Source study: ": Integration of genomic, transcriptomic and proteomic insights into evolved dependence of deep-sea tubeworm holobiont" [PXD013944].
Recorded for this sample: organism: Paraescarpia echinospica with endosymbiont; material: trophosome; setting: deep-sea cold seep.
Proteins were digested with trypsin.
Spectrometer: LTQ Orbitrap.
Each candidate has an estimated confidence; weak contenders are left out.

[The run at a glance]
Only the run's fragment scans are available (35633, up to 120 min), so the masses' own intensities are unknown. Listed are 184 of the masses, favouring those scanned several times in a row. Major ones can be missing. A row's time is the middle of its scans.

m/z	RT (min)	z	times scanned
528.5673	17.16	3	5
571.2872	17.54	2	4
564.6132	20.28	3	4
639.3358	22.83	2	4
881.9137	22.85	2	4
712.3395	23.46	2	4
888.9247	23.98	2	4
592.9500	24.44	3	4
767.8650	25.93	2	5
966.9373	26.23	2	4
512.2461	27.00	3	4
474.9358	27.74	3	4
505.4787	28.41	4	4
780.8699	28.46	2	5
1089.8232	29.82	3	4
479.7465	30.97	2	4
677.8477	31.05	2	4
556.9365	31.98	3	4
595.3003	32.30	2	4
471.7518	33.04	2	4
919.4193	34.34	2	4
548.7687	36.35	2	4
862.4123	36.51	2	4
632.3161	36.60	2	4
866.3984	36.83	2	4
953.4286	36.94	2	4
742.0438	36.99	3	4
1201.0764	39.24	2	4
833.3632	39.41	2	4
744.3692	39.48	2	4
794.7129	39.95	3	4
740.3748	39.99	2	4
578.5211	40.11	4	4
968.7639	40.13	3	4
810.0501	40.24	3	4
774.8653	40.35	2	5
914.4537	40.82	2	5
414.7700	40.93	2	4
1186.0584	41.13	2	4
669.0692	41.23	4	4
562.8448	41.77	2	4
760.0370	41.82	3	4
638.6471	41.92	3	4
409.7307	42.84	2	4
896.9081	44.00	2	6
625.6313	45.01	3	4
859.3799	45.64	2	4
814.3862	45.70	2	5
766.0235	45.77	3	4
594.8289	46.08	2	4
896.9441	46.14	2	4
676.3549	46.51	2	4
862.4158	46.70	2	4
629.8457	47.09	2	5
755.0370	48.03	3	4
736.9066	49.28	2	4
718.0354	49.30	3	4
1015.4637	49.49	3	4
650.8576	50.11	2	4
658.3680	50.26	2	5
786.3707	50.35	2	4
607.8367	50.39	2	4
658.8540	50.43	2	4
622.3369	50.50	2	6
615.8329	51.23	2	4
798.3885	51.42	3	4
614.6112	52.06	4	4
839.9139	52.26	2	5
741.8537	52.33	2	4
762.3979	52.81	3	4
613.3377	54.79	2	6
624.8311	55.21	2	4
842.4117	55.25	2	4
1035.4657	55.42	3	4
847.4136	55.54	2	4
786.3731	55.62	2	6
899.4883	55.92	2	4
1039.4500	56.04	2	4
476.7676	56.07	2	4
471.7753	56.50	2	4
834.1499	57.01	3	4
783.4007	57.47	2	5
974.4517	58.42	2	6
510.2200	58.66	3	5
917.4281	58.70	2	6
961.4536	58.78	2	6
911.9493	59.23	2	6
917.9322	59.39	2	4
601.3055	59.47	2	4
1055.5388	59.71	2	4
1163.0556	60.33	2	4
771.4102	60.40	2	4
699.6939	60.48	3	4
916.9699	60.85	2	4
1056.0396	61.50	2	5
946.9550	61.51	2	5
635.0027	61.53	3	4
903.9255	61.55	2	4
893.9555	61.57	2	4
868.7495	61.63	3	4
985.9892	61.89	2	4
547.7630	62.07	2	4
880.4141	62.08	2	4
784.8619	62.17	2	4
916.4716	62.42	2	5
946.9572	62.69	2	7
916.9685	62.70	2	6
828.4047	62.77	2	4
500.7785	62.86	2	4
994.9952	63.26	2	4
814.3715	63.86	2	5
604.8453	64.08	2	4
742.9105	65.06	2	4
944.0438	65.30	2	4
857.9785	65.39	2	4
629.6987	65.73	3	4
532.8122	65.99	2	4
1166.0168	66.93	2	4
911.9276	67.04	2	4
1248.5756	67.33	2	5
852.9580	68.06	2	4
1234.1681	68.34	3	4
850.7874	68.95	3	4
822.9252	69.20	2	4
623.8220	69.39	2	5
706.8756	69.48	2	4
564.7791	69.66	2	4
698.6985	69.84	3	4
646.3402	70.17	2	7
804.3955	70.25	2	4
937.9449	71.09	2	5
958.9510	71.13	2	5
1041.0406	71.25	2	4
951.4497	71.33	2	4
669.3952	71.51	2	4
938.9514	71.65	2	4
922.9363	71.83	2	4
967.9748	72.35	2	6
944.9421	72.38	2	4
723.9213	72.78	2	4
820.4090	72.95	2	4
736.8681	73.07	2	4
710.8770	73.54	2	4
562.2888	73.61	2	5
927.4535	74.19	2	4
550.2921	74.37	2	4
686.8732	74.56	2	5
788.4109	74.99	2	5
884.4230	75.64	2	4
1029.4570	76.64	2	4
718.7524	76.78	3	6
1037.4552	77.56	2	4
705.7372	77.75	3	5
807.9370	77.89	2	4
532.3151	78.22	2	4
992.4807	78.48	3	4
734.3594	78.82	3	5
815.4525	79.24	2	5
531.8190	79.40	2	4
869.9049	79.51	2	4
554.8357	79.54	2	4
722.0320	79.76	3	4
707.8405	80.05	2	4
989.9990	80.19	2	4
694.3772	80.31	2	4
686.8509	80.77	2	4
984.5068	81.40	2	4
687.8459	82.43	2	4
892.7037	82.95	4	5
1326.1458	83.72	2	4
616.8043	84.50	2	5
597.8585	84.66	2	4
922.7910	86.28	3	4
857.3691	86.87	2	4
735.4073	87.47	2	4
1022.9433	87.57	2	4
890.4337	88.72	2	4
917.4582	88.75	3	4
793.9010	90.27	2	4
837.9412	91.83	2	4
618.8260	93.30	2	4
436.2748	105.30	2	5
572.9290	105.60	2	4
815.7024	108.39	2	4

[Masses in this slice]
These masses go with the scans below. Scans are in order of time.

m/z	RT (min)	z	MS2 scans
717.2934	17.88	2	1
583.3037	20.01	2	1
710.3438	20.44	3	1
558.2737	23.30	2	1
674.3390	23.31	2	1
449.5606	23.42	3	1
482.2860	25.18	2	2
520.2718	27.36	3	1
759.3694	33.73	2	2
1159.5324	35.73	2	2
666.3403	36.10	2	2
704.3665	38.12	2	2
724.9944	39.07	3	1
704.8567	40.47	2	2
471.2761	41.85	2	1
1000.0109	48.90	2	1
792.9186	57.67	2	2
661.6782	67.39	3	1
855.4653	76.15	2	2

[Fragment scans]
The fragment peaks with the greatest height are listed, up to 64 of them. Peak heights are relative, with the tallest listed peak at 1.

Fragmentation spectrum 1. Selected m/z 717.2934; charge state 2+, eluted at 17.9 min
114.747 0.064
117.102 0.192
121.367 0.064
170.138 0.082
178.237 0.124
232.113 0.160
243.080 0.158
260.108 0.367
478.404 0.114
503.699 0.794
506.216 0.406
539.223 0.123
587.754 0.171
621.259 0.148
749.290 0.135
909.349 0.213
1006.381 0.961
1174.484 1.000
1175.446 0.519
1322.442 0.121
Best hit: VC[+57.0215]PAPC[+57.0215]QDGC[+57.0215]NR 90%
Fragment annotation:
232.113 → a_2
260.108 → b_2
503.699 → y_8 2+
506.216 → y_4
539.223 → y_9 2+
587.754 → y_10 2+
749.290 → y_6
909.349 → y_7
1006.381 → y_8
1174.484 → y_10

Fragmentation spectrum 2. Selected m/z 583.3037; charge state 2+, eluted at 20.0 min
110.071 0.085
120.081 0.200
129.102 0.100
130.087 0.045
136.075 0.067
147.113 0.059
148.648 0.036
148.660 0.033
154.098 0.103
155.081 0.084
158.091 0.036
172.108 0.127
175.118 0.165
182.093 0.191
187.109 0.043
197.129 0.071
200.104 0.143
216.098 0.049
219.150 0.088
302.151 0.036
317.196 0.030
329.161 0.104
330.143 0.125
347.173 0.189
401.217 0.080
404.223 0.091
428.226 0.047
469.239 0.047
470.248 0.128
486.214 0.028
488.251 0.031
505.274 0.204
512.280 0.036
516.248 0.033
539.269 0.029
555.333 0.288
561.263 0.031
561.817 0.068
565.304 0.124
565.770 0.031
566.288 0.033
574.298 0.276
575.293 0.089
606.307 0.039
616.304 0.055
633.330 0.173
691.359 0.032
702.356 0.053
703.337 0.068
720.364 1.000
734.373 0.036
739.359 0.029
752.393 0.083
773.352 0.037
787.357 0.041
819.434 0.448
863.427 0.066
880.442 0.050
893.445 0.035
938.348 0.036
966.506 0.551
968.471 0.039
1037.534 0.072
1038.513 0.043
Best hit: QAFVSQTSAAR 99%
Fragment annotation:
120.081 → imm(F)
158.091 → y_1-NH3
172.108 → a_2
175.118 → y_1
182.093 → b_2-H2O
187.109 → internal-VS
200.104 → b_2
216.098 → internal-SQ
317.196 → y_3
329.161 → b_3-H2O
330.143 → b_3-NH3
347.173 → b_3
401.217 → y_8-H2O 2+
404.223 → y_4
428.226 → b_4-H2O
488.251 → y_5-NH3
505.274 → y_5
516.248 → b_5-NH3
574.298 → parent-H2O 2+
616.304 → y_6-NH3
633.330 → y_6
702.356 → y_7-H2O
703.337 → y_7-NH3
720.364 → y_7
819.434 → y_8
966.506 → y_9
1037.534 → y_10

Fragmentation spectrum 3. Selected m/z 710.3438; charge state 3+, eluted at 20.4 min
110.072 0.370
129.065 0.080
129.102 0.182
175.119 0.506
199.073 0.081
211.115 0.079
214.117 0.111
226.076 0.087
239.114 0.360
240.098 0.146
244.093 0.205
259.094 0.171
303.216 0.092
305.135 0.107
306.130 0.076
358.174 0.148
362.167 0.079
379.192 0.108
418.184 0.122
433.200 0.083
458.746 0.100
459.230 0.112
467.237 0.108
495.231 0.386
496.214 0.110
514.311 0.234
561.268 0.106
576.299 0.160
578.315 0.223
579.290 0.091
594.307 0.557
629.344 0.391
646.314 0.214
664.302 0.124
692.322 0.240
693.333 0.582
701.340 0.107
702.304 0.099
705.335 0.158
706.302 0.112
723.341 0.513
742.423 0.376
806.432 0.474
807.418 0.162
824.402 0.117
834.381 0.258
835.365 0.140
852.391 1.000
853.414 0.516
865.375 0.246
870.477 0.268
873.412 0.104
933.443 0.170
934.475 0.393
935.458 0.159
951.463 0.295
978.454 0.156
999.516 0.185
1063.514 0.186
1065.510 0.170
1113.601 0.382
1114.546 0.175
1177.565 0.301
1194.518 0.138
Best hit: HTQQVEEVNEQLDQM[+15.9949]KR as its M+1 isotope 99%
Fragment annotation:
110.072 → imm(H)
175.119 → y_1
211.115 → a_2
214.117 → internal-VN
239.114 → b_2
244.093 → internal-NE
259.094 → internal-EE
303.216 → y_2
358.174 → internal-TQQ
418.184 → b_7-NH3 2+
458.746 → y_7-H2O 2+
459.230 → y_7-NH3 2+
467.237 → a_4
495.231 → b_4
514.311 → y_4-CH4SO
576.299 → b_5-H2O
578.315 → y_4
594.307 → b_5
693.333 → y_5
705.335 → b_6-H2O
706.302 → b_6-NH3
723.341 → b_6
742.423 → y_6-CH4SO
806.432 → y_6
834.381 → b_7-H2O
835.365 → b_7-NH3
852.391 → b_7
870.477 → y_7-CH4SO
933.443 → b_8-H2O
934.475 → y_7
951.463 → b_8
999.516 → y_8-CH4SO
1063.514 → y_8
1065.510 → b_9
1177.565 → y_9
1194.518 → b_10

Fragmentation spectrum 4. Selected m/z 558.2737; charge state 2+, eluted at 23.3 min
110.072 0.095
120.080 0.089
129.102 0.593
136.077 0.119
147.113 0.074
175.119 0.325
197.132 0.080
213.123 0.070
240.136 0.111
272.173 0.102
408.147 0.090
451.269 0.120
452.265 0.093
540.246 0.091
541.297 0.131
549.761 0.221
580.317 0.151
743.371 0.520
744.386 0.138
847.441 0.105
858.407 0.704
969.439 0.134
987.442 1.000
Best hit: KEDYELYR 99%
Fragment annotation:
136.077 → imm(Y)
175.119 → y_1
240.136 → b_2-H2O
451.269 → y_3
549.761 → parent-NH3 2+
580.317 → y_4
743.371 → y_5
858.407 → y_6
969.439 → y_7-H2O
987.442 → y_7

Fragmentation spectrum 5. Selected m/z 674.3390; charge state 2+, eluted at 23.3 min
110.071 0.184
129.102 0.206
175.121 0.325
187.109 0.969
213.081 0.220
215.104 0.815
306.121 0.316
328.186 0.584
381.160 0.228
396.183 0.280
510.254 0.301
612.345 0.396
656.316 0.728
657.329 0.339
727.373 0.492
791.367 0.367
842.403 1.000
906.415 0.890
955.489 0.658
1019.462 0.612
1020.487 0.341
Best hit: DVIIDDKEM[+15.9949]PR as its M+1 isotope 99%
Fragment annotation:
175.121 → y_1
187.109 → a_2
215.104 → b_2
328.186 → b_3
396.183 → y_6 2+
510.254 → y_8 2+
727.373 → y_6-CH4SO
791.367 → y_6
842.403 → y_7-CH4SO
906.415 → y_7
955.489 → y_8-CH4SO

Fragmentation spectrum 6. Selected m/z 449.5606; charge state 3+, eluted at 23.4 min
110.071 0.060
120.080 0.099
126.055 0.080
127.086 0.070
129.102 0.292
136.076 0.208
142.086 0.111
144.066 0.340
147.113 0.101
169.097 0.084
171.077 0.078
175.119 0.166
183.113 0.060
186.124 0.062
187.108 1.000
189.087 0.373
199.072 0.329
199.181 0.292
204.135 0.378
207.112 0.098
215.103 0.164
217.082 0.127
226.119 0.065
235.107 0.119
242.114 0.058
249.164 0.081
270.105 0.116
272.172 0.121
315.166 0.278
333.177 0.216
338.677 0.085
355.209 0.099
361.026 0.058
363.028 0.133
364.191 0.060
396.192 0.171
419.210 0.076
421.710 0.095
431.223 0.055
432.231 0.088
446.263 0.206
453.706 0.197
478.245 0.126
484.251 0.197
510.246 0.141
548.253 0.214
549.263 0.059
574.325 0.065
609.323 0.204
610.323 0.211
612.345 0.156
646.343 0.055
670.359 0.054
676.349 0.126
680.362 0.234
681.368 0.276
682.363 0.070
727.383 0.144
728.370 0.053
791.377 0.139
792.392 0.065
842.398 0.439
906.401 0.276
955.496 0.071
Best hit: DVIIDDKEM[+15.9949]PR 99%
Fragment annotation:
175.119 → y_1
187.108 → a_2
215.103 → b_2
272.172 → y_2
338.677 → y_5 2+
355.209 → y_3-CH4SO
364.191 → y_6-CH4SO 2+
396.192 → y_6 2+
419.210 → y_3
453.706 → y_7 2+
478.245 → y_8-CH4SO 2+
484.251 → y_4-CH4SO
510.246 → y_8 2+
548.253 → y_4
612.345 → y_5-CH4SO
676.349 → y_5
791.377 → y_6
842.398 → y_7-CH4SO
906.401 → y_7

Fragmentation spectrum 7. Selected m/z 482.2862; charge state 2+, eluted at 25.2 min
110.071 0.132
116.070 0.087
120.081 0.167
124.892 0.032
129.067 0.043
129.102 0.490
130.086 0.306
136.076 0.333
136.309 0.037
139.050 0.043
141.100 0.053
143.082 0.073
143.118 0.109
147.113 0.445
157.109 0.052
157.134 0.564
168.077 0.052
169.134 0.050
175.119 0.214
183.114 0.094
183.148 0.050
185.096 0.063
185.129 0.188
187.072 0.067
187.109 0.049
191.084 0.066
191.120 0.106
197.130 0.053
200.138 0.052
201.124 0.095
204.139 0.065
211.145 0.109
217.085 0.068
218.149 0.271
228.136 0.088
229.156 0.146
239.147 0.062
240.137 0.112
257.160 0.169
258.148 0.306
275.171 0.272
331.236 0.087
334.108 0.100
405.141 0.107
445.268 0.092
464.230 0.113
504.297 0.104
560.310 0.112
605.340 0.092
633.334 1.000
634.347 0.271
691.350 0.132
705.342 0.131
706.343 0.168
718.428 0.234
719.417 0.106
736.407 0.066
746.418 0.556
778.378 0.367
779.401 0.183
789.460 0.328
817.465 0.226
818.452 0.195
Best hit: RFTVELAK 90%
Fragment annotation:
120.081 → imm(F)
129.102 → y_1-H2O
130.086 → y_1-NH3
147.113 → y_1
200.138 → y_2-H2O
201.124 → y_2-NH3
218.149 → y_2
331.236 → y_3
504.297 → b_4
605.340 → a_5
633.334 → b_5
718.428 → a_6
746.418 → b_6
789.460 → y_7-H2O
817.465 → b_7

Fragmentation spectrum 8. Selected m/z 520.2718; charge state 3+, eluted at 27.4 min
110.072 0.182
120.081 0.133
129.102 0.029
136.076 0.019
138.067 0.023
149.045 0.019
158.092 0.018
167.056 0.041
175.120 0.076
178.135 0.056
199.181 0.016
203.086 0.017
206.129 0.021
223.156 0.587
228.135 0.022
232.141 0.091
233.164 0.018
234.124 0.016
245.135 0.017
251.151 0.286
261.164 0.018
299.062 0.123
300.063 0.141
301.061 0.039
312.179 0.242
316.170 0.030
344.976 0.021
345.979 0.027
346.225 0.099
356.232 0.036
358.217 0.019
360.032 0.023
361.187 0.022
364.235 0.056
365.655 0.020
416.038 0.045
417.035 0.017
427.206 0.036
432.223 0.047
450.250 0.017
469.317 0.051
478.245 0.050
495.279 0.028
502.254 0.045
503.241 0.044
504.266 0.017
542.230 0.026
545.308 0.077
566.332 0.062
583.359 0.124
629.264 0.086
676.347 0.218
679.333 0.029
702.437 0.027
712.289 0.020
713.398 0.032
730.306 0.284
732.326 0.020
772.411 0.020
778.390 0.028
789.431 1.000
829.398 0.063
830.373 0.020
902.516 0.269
Best hit: KGVAINFVTSDDHR 99%
Fragment annotation:
110.072 → imm(H)
120.081 → imm(F)
158.092 → y_1-NH3
175.120 → y_1
228.135 → internal-GVA
312.179 → y_2
356.232 → b_4
361.187 → internal-NFV
365.655 → y_6 2+
427.206 → y_3
469.317 → b_5
542.230 → y_4
566.332 → b_6-NH3
583.359 → b_6
629.264 → y_5
712.289 → y_6-H2O
713.398 → b_7-NH3
730.306 → y_6

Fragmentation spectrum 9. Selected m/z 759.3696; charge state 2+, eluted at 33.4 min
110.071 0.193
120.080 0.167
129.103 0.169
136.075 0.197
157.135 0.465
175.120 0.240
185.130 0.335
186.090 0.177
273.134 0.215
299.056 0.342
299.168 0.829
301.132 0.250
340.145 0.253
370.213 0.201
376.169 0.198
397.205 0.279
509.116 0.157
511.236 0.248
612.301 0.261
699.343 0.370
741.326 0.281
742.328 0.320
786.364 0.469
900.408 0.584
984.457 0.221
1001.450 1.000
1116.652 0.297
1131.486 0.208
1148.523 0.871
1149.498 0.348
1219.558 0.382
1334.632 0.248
Best hit: ALNAFTNSSTNSYK 99%
Fragment annotation:
120.080 → imm(F)
129.103 → y_1-H2O
136.075 → imm(Y)
157.135 → a_2
185.130 → b_2
186.090 → internal-NA
299.168 → b_3
370.213 → b_4
397.205 → y_3
612.301 → y_5
699.343 → y_6
786.364 → y_7
900.408 → y_8
1001.450 → y_9
1131.486 → y_10-NH3
1148.523 → y_10
1219.558 → y_11

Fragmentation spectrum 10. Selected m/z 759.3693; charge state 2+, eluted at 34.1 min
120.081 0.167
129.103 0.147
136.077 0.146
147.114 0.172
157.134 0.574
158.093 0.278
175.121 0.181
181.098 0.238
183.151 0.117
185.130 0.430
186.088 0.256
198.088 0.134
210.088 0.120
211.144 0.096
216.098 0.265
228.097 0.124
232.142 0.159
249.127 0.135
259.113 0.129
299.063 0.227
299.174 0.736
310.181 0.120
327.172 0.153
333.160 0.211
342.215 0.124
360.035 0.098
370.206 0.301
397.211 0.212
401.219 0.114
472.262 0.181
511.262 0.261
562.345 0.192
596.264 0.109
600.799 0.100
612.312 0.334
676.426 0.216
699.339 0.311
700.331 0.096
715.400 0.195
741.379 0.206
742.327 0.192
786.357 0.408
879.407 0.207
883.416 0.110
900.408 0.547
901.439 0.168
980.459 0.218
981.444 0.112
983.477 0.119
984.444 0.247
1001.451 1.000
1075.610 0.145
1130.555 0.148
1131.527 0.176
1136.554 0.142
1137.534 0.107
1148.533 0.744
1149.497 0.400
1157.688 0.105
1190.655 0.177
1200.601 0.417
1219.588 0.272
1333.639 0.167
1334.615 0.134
Same precursor as scan 9. Recurring here: scan 9's b_4, y_3, y_5, y_6, y_7, y_8, y_9 and y_10.
Best hit: ALNAFTNSSTNSYK 99%
Fragment annotation:
120.081 → imm(F)
129.103 → y_1-H2O
136.077 → imm(Y)
147.114 → y_1
157.134 → a_2
158.093 → internal-NA-CO
185.130 → b_2
186.088 → internal-NA
198.088 → internal-TN-H2O
216.098 → internal-TN
249.127 → internal-FT
299.174 → b_3
310.181 → y_2
333.160 → internal-NAF
342.215 → a_4
370.206 → b_4
397.211 → y_3
511.262 → y_4
612.312 → y_5
699.339 → y_6
786.357 → y_7
900.408 → y_8
984.444 → y_9-NH3
1001.451 → y_9
1148.533 → y_10
1219.588 → y_11

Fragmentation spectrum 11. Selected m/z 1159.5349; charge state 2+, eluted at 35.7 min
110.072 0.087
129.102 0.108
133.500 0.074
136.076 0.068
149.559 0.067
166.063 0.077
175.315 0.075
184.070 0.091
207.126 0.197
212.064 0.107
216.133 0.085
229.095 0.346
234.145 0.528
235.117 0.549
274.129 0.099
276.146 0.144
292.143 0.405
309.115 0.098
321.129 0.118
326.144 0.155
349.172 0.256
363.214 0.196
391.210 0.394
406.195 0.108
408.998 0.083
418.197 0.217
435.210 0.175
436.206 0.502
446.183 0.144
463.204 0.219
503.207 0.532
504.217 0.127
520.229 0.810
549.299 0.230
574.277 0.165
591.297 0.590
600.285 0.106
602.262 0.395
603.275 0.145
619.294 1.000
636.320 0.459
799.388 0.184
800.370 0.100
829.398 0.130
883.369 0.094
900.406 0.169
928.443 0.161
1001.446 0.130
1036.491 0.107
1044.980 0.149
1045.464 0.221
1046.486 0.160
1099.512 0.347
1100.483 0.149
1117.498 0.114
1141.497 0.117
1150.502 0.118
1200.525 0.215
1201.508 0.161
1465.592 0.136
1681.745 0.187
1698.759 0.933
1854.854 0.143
Best hit: NNPHGVPLC[+57.0215]QTGNEYSISDSK as its M+1 isotope 99%
Fragment annotation:
110.072 → imm(H)
129.102 → y_1-H2O
136.076 → imm(Y)
207.126 → internal-PH-CO
212.064 → b_2-NH3
216.133 → y_2-H2O
229.095 → b_2
234.145 → y_2
235.117 → internal-PH
309.115 → b_3-NH3
326.144 → b_3
349.172 → y_3
391.210 → internal-PHGV
418.197 → y_4-H2O
435.210 → a_4
436.206 → y_4
446.183 → b_4-NH3
463.204 → b_4
503.207 → b_5-NH3
520.229 → b_5
549.299 → y_5
591.297 → a_6
600.285 → internal-PLC[+57.0215]QT
602.262 → b_6-NH3
619.294 → b_6
636.320 → y_6
799.388 → y_7
928.443 → y_8
1036.491 → y_19-NH3 2+
1044.980 → y_19 2+
1099.512 → b_10-H2O
1100.483 → b_10-NH3
1150.502 → parent-NH3 2+
1200.525 → y_11
1681.745 → b_15
1698.759 → y_15
1854.854 → y_17

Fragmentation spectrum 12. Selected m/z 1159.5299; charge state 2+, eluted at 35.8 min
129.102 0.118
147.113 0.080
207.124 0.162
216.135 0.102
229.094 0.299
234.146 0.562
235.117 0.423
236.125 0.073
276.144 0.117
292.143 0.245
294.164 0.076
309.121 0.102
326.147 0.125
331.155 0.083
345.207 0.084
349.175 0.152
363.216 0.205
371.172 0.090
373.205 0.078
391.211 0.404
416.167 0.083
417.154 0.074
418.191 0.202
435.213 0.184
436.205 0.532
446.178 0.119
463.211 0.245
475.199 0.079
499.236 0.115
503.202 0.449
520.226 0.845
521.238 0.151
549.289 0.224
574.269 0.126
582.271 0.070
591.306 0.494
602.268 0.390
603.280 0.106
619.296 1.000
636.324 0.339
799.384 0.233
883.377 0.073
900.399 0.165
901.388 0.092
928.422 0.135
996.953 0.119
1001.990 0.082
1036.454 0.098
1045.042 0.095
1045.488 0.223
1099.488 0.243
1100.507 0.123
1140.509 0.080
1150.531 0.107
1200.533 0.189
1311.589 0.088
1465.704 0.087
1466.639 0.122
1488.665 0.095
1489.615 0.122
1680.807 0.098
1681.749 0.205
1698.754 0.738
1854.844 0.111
Best hit: NNPHGVPLC[+57.0215]QTGNEYSISDSK as its M+1 isotope 75%; or NNPHGVPLC[+57.0215]Q[+0.9840]TGNEYSISDSK 20%
Deamidation and a 13C precursor both add about 1 Da.
Fragment annotation, taking the likeliest candidate:
129.102 → y_1-H2O
147.113 → y_1
216.135 → y_2-H2O
229.094 → b_2
234.146 → y_2
292.143 → internal-PHG
309.121 → b_3-NH3
326.147 → b_3
349.175 → y_3
371.172 → internal-PLC[+57.0215]
391.211 → internal-PHGV
418.191 → y_4-H2O
435.213 → a_4
436.205 → y_4
446.178 → b_4-NH3
463.211 → b_4
499.236 → internal-PLC[+57.0215]Q
503.202 → b_5-NH3
520.226 → b_5
549.289 → y_5
602.268 → b_6-NH3
619.296 → b_6
636.324 → y_6
799.384 → y_7
928.422 → y_8
1036.454 → y_19-NH3 2+
1099.488 → y_10
1100.507 → b_10-NH3
1150.531 → parent-NH3 2+
1200.533 → y_11
1311.589 → y_12-NH3
1681.749 → b_15
1698.754 → y_15
1854.844 → y_17

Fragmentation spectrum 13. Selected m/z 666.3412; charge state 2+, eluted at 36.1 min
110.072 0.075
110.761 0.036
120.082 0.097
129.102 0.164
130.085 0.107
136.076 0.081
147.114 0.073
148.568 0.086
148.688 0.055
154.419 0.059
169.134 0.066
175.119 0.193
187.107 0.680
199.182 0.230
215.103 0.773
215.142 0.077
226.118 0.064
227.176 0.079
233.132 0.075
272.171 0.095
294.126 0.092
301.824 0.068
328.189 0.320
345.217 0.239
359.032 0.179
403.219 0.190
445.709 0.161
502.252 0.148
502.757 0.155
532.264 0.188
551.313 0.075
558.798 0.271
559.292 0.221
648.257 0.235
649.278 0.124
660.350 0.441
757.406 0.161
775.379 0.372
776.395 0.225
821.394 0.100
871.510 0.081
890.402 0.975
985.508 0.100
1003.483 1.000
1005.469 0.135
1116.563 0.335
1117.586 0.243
Best hit: DVIIDDKEMPR as its M+1 isotope 99%
Fragment annotation:
175.119 → y_1
187.107 → a_2
199.182 → internal-II-CO
215.103 → b_2
227.176 → internal-II
272.171 → y_2
328.189 → b_3
403.219 → y_3
445.709 → y_7 2+
502.252 → y_8 2+
502.757 → y_8 2+ M+1
532.264 → y_4
558.798 → y_9 2+
660.350 → y_5
775.379 → y_6
890.402 → y_7
1003.483 → y_8
1116.563 → y_9

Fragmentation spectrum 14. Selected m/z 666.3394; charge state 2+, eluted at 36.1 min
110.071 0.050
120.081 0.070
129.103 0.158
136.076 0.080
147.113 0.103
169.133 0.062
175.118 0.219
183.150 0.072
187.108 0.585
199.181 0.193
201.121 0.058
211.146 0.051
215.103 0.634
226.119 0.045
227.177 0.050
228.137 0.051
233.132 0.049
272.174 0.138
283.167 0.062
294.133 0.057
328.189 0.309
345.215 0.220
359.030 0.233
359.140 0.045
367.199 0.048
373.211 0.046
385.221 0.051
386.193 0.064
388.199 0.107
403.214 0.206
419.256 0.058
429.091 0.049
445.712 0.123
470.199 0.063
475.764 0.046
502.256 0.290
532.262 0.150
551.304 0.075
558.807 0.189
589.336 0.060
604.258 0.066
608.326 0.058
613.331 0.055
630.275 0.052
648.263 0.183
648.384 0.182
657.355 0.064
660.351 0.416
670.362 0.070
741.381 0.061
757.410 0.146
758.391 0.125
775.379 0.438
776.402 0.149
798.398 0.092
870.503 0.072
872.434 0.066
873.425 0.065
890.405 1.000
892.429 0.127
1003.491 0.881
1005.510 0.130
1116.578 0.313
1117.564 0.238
Best hit: DVIIDDKEMPR as its M+1 isotope 99%
Fragment annotation:
175.118 → y_1
187.108 → a_2
199.181 → internal-II-CO
215.103 → b_2
227.177 → internal-II
272.174 → y_2
328.189 → b_3
386.193 → y_3-NH3
388.199 → y_6 2+
403.214 → y_3
445.712 → y_7 2+
502.256 → y_8 2+
532.262 → y_4
608.326 → y_10 2+
660.351 → y_5
775.379 → y_6
890.405 → y_7
1003.491 → y_8
1116.578 → y_9

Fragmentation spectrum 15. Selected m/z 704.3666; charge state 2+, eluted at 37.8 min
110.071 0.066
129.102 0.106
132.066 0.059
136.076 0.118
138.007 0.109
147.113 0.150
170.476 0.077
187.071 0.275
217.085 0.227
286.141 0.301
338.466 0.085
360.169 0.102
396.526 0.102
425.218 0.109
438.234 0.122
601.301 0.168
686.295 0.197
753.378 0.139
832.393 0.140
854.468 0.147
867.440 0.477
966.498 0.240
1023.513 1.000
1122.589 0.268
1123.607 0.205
Best hit: GEVVGVNSQIYSR 99%
Fragment annotation:
136.076 → imm(Y)
187.071 → b_2
286.141 → b_3
425.218 → y_3
753.378 → y_6
867.440 → y_7
966.498 → y_8
1023.513 → y_9
1122.589 → y_10

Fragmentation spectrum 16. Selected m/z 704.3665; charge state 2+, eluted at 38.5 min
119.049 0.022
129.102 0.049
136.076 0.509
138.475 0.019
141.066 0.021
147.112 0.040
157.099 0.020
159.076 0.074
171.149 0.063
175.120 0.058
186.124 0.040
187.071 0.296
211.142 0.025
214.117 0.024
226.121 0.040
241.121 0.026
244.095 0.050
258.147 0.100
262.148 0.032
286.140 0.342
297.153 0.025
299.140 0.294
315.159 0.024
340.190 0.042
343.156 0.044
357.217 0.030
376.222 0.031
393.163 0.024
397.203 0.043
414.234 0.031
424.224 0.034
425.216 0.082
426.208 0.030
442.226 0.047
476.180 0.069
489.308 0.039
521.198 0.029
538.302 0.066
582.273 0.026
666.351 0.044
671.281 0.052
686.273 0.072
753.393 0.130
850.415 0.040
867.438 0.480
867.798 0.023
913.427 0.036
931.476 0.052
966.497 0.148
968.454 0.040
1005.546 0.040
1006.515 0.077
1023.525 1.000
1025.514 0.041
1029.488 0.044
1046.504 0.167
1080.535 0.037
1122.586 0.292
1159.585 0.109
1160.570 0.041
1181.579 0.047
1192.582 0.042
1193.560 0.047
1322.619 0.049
Same precursor as scan 15. Recurring here: scan 15's b_2, b_3, y_3, y_6, y_7, y_8, y_9 and y_10.
Best hit: GEVVGVNSQIYSR 99%
Fragment annotation:
129.102 → internal-VG-CO
136.076 → imm(Y)
157.099 → internal-VG
159.076 → a_2
175.120 → y_1
187.071 → b_2
258.147 → a_3
262.148 → y_2
286.140 → b_3
414.234 → a_5
424.224 → b_5-H2O
425.216 → y_3
442.226 → b_5
538.302 → y_4
666.351 → y_5
753.393 → y_6
850.415 → y_7-NH3
867.438 → y_7
966.497 → y_8
1006.515 → y_9-NH3
1023.525 → y_9
1122.586 → y_10

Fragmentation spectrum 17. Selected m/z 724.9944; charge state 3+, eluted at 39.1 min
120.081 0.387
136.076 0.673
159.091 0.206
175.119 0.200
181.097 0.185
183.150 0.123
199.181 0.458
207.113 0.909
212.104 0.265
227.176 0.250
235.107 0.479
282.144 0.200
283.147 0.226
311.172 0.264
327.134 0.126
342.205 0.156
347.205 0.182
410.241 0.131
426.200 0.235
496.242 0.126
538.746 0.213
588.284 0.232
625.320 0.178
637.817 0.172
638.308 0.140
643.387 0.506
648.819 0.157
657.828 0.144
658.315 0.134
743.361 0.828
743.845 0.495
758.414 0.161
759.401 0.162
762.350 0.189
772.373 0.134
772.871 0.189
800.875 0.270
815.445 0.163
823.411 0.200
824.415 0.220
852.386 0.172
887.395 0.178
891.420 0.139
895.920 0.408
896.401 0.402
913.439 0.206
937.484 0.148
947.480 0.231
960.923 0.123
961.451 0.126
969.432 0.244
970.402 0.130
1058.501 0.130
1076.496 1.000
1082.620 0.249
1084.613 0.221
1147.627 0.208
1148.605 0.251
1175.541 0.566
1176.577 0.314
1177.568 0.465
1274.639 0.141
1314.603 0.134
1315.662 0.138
Best hit: AYFSC[+57.0215]TGAHTC[+57.0215]TGDGAGLVAR as its M+1 isotope 99%
Fragment annotation:
120.081 → imm(F)
136.076 → imm(Y)
175.119 → y_1
207.113 → a_2
235.107 → b_2
643.387 → y_7
648.819 → y_13-H2O 2+
758.414 → y_8
772.373 → y_16 2+
772.871 → y_16 2+ M+1
815.445 → y_9
852.386 → y_17 2+
887.395 → y_18-NH3 2+
960.923 → y_19-NH3 2+
969.432 → y_19 2+
1058.501 → y_11-H2O
1076.496 → y_11
1177.568 → y_12
1314.603 → y_13

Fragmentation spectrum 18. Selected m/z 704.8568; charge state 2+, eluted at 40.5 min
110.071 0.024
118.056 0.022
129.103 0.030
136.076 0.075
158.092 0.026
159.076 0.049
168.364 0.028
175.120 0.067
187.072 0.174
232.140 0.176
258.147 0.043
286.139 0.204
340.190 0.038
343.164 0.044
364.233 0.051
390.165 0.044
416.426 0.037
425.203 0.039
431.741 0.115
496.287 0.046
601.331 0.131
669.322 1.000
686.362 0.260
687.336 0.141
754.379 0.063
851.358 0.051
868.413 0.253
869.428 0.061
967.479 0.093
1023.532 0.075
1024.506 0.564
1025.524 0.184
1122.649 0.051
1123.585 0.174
Against scan 15, the neutral mass is about 0.98 Da heavier. Recurring here: that scan's b_2 and b_3. Moved by the same mass: scan 15's y_7 to 868.413, y_8 to 967.479, y_9 to 1024.506, y_10 to 1123.585.
Best hit: GEVVGVNSQ[+0.9840]IYSR 85%
Fragment annotation:
136.076 → imm(Y)
158.092 → y_1-NH3
159.076 → a_2
175.120 → y_1
187.072 → b_2
258.147 → a_3
286.139 → b_3
754.379 → y_6
868.413 → y_7
967.479 → y_8
1024.506 → y_9
1123.585 → y_10

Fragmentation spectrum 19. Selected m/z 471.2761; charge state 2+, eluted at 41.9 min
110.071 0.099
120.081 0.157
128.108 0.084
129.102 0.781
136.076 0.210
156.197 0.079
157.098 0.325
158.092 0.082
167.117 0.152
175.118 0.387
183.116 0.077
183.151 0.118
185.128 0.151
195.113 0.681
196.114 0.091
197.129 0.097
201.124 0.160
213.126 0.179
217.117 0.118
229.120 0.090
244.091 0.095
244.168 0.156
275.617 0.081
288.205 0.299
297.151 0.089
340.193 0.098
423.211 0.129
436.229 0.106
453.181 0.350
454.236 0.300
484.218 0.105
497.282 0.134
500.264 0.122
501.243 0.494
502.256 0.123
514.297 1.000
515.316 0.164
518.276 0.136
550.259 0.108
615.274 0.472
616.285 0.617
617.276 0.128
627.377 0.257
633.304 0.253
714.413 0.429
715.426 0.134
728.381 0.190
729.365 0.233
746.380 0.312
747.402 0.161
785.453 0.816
Best hit: GVASLPELR 99%
Fragment annotation:
129.102 → a_2
157.098 → b_2
158.092 → y_1-NH3
175.118 → y_1
288.205 → y_2
297.151 → b_4-H2O
514.297 → y_4
627.377 → y_5
714.413 → y_6
785.453 → y_7

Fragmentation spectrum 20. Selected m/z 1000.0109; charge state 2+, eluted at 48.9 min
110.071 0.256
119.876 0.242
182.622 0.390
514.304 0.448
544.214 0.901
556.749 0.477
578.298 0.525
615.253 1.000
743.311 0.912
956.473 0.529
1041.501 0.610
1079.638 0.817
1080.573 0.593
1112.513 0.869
Best hit: DSFGHAQLGGAAPIVANM[+15.9949]VK 90%
Fragment annotation:
110.071 → imm(H)
544.214 → b_5
578.298 → y_5
615.253 → b_6
743.311 → b_7
1112.513 → b_12

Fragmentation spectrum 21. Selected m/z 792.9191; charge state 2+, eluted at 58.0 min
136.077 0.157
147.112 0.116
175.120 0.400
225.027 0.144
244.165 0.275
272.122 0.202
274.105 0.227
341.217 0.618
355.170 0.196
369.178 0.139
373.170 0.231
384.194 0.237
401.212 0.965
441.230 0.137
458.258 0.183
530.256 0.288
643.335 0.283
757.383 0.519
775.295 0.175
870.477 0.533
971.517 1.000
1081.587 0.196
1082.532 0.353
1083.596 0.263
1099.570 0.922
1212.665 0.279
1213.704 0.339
Best hit: VGDTLQTLNLEPER 99%
Fragment annotation:
175.120 → y_1
272.122 → b_3
274.105 → internal-GDT
341.217 → internal-LNL
373.170 → b_4
384.194 → y_3-NH3
401.212 → y_3
530.256 → y_4
643.335 → y_5
757.383 → y_6
870.477 → y_7
971.517 → y_8
1082.532 → y_9-NH3
1099.570 → y_9
1212.665 → y_10

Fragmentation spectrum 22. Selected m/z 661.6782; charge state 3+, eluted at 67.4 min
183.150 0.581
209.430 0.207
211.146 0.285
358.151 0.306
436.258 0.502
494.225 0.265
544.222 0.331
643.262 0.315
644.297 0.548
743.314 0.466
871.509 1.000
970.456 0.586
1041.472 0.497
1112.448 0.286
Best hit: DSFGHAQLGGAAPIVANMVK 90%
Fragment annotation:
183.150 → internal-PI-CO
211.146 → internal-PI
436.258 → y_8 2+
544.222 → b_5
743.314 → b_7
871.509 → y_8
970.456 → b_10
1041.472 → b_11

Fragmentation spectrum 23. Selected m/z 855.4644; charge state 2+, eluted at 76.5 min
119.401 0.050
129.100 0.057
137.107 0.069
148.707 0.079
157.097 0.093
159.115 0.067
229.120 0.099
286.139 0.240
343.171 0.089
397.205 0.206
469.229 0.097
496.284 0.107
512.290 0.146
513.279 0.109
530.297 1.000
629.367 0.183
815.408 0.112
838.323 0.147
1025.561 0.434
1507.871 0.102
Best hit: GDLGVELPLADVPGTQK as its M+1 isotope 90%
Fragment annotation:
157.097 → internal-GV
229.120 → internal-DL
286.139 → b_3
397.205 → internal-PLAD
512.290 → y_5-H2O
513.279 → y_10 2+
530.297 → y_5
629.367 → y_6
1025.561 → y_10

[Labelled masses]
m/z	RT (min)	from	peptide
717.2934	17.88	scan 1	VC[+57.0215]PAPC[+57.0215]QDGC[+57.0215]NR
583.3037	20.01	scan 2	QAFVSQTSAAR
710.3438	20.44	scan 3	HTQQVEEVNEQLDQM[+15.9949]KR as its M+1 isotope
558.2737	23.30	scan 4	KEDYELYR
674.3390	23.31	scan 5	DVIIDDKEM[+15.9949]PR as its M+1 isotope
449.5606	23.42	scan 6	DVIIDDKEM[+15.9949]PR
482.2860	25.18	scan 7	RFTVELAK
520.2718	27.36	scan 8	KGVAINFVTSDDHR
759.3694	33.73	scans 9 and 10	ALNAFTNSSTNSYK
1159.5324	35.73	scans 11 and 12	NNPHGVPLC[+57.0215]QTGNEYSISDSK as its M+1 isotope
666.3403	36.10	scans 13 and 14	DVIIDDKEMPR as its M+1 isotope
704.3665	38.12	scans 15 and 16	GEVVGVNSQIYSR
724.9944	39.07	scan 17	AYFSC[+57.0215]TGAHTC[+57.0215]TGDGAGLVAR as its M+1 isotope
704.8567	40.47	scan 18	GEVVGVNSQ[+0.9840]IYSR
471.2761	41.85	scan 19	GVASLPELR
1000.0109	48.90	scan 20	DSFGHAQLGGAAPIVANM[+15.9949]VK
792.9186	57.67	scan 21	VGDTLQTLNLEPER
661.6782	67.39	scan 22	DSFGHAQLGGAAPIVANMVK
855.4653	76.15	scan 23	GDLGVELPLADVPGTQK as its M+1 isotope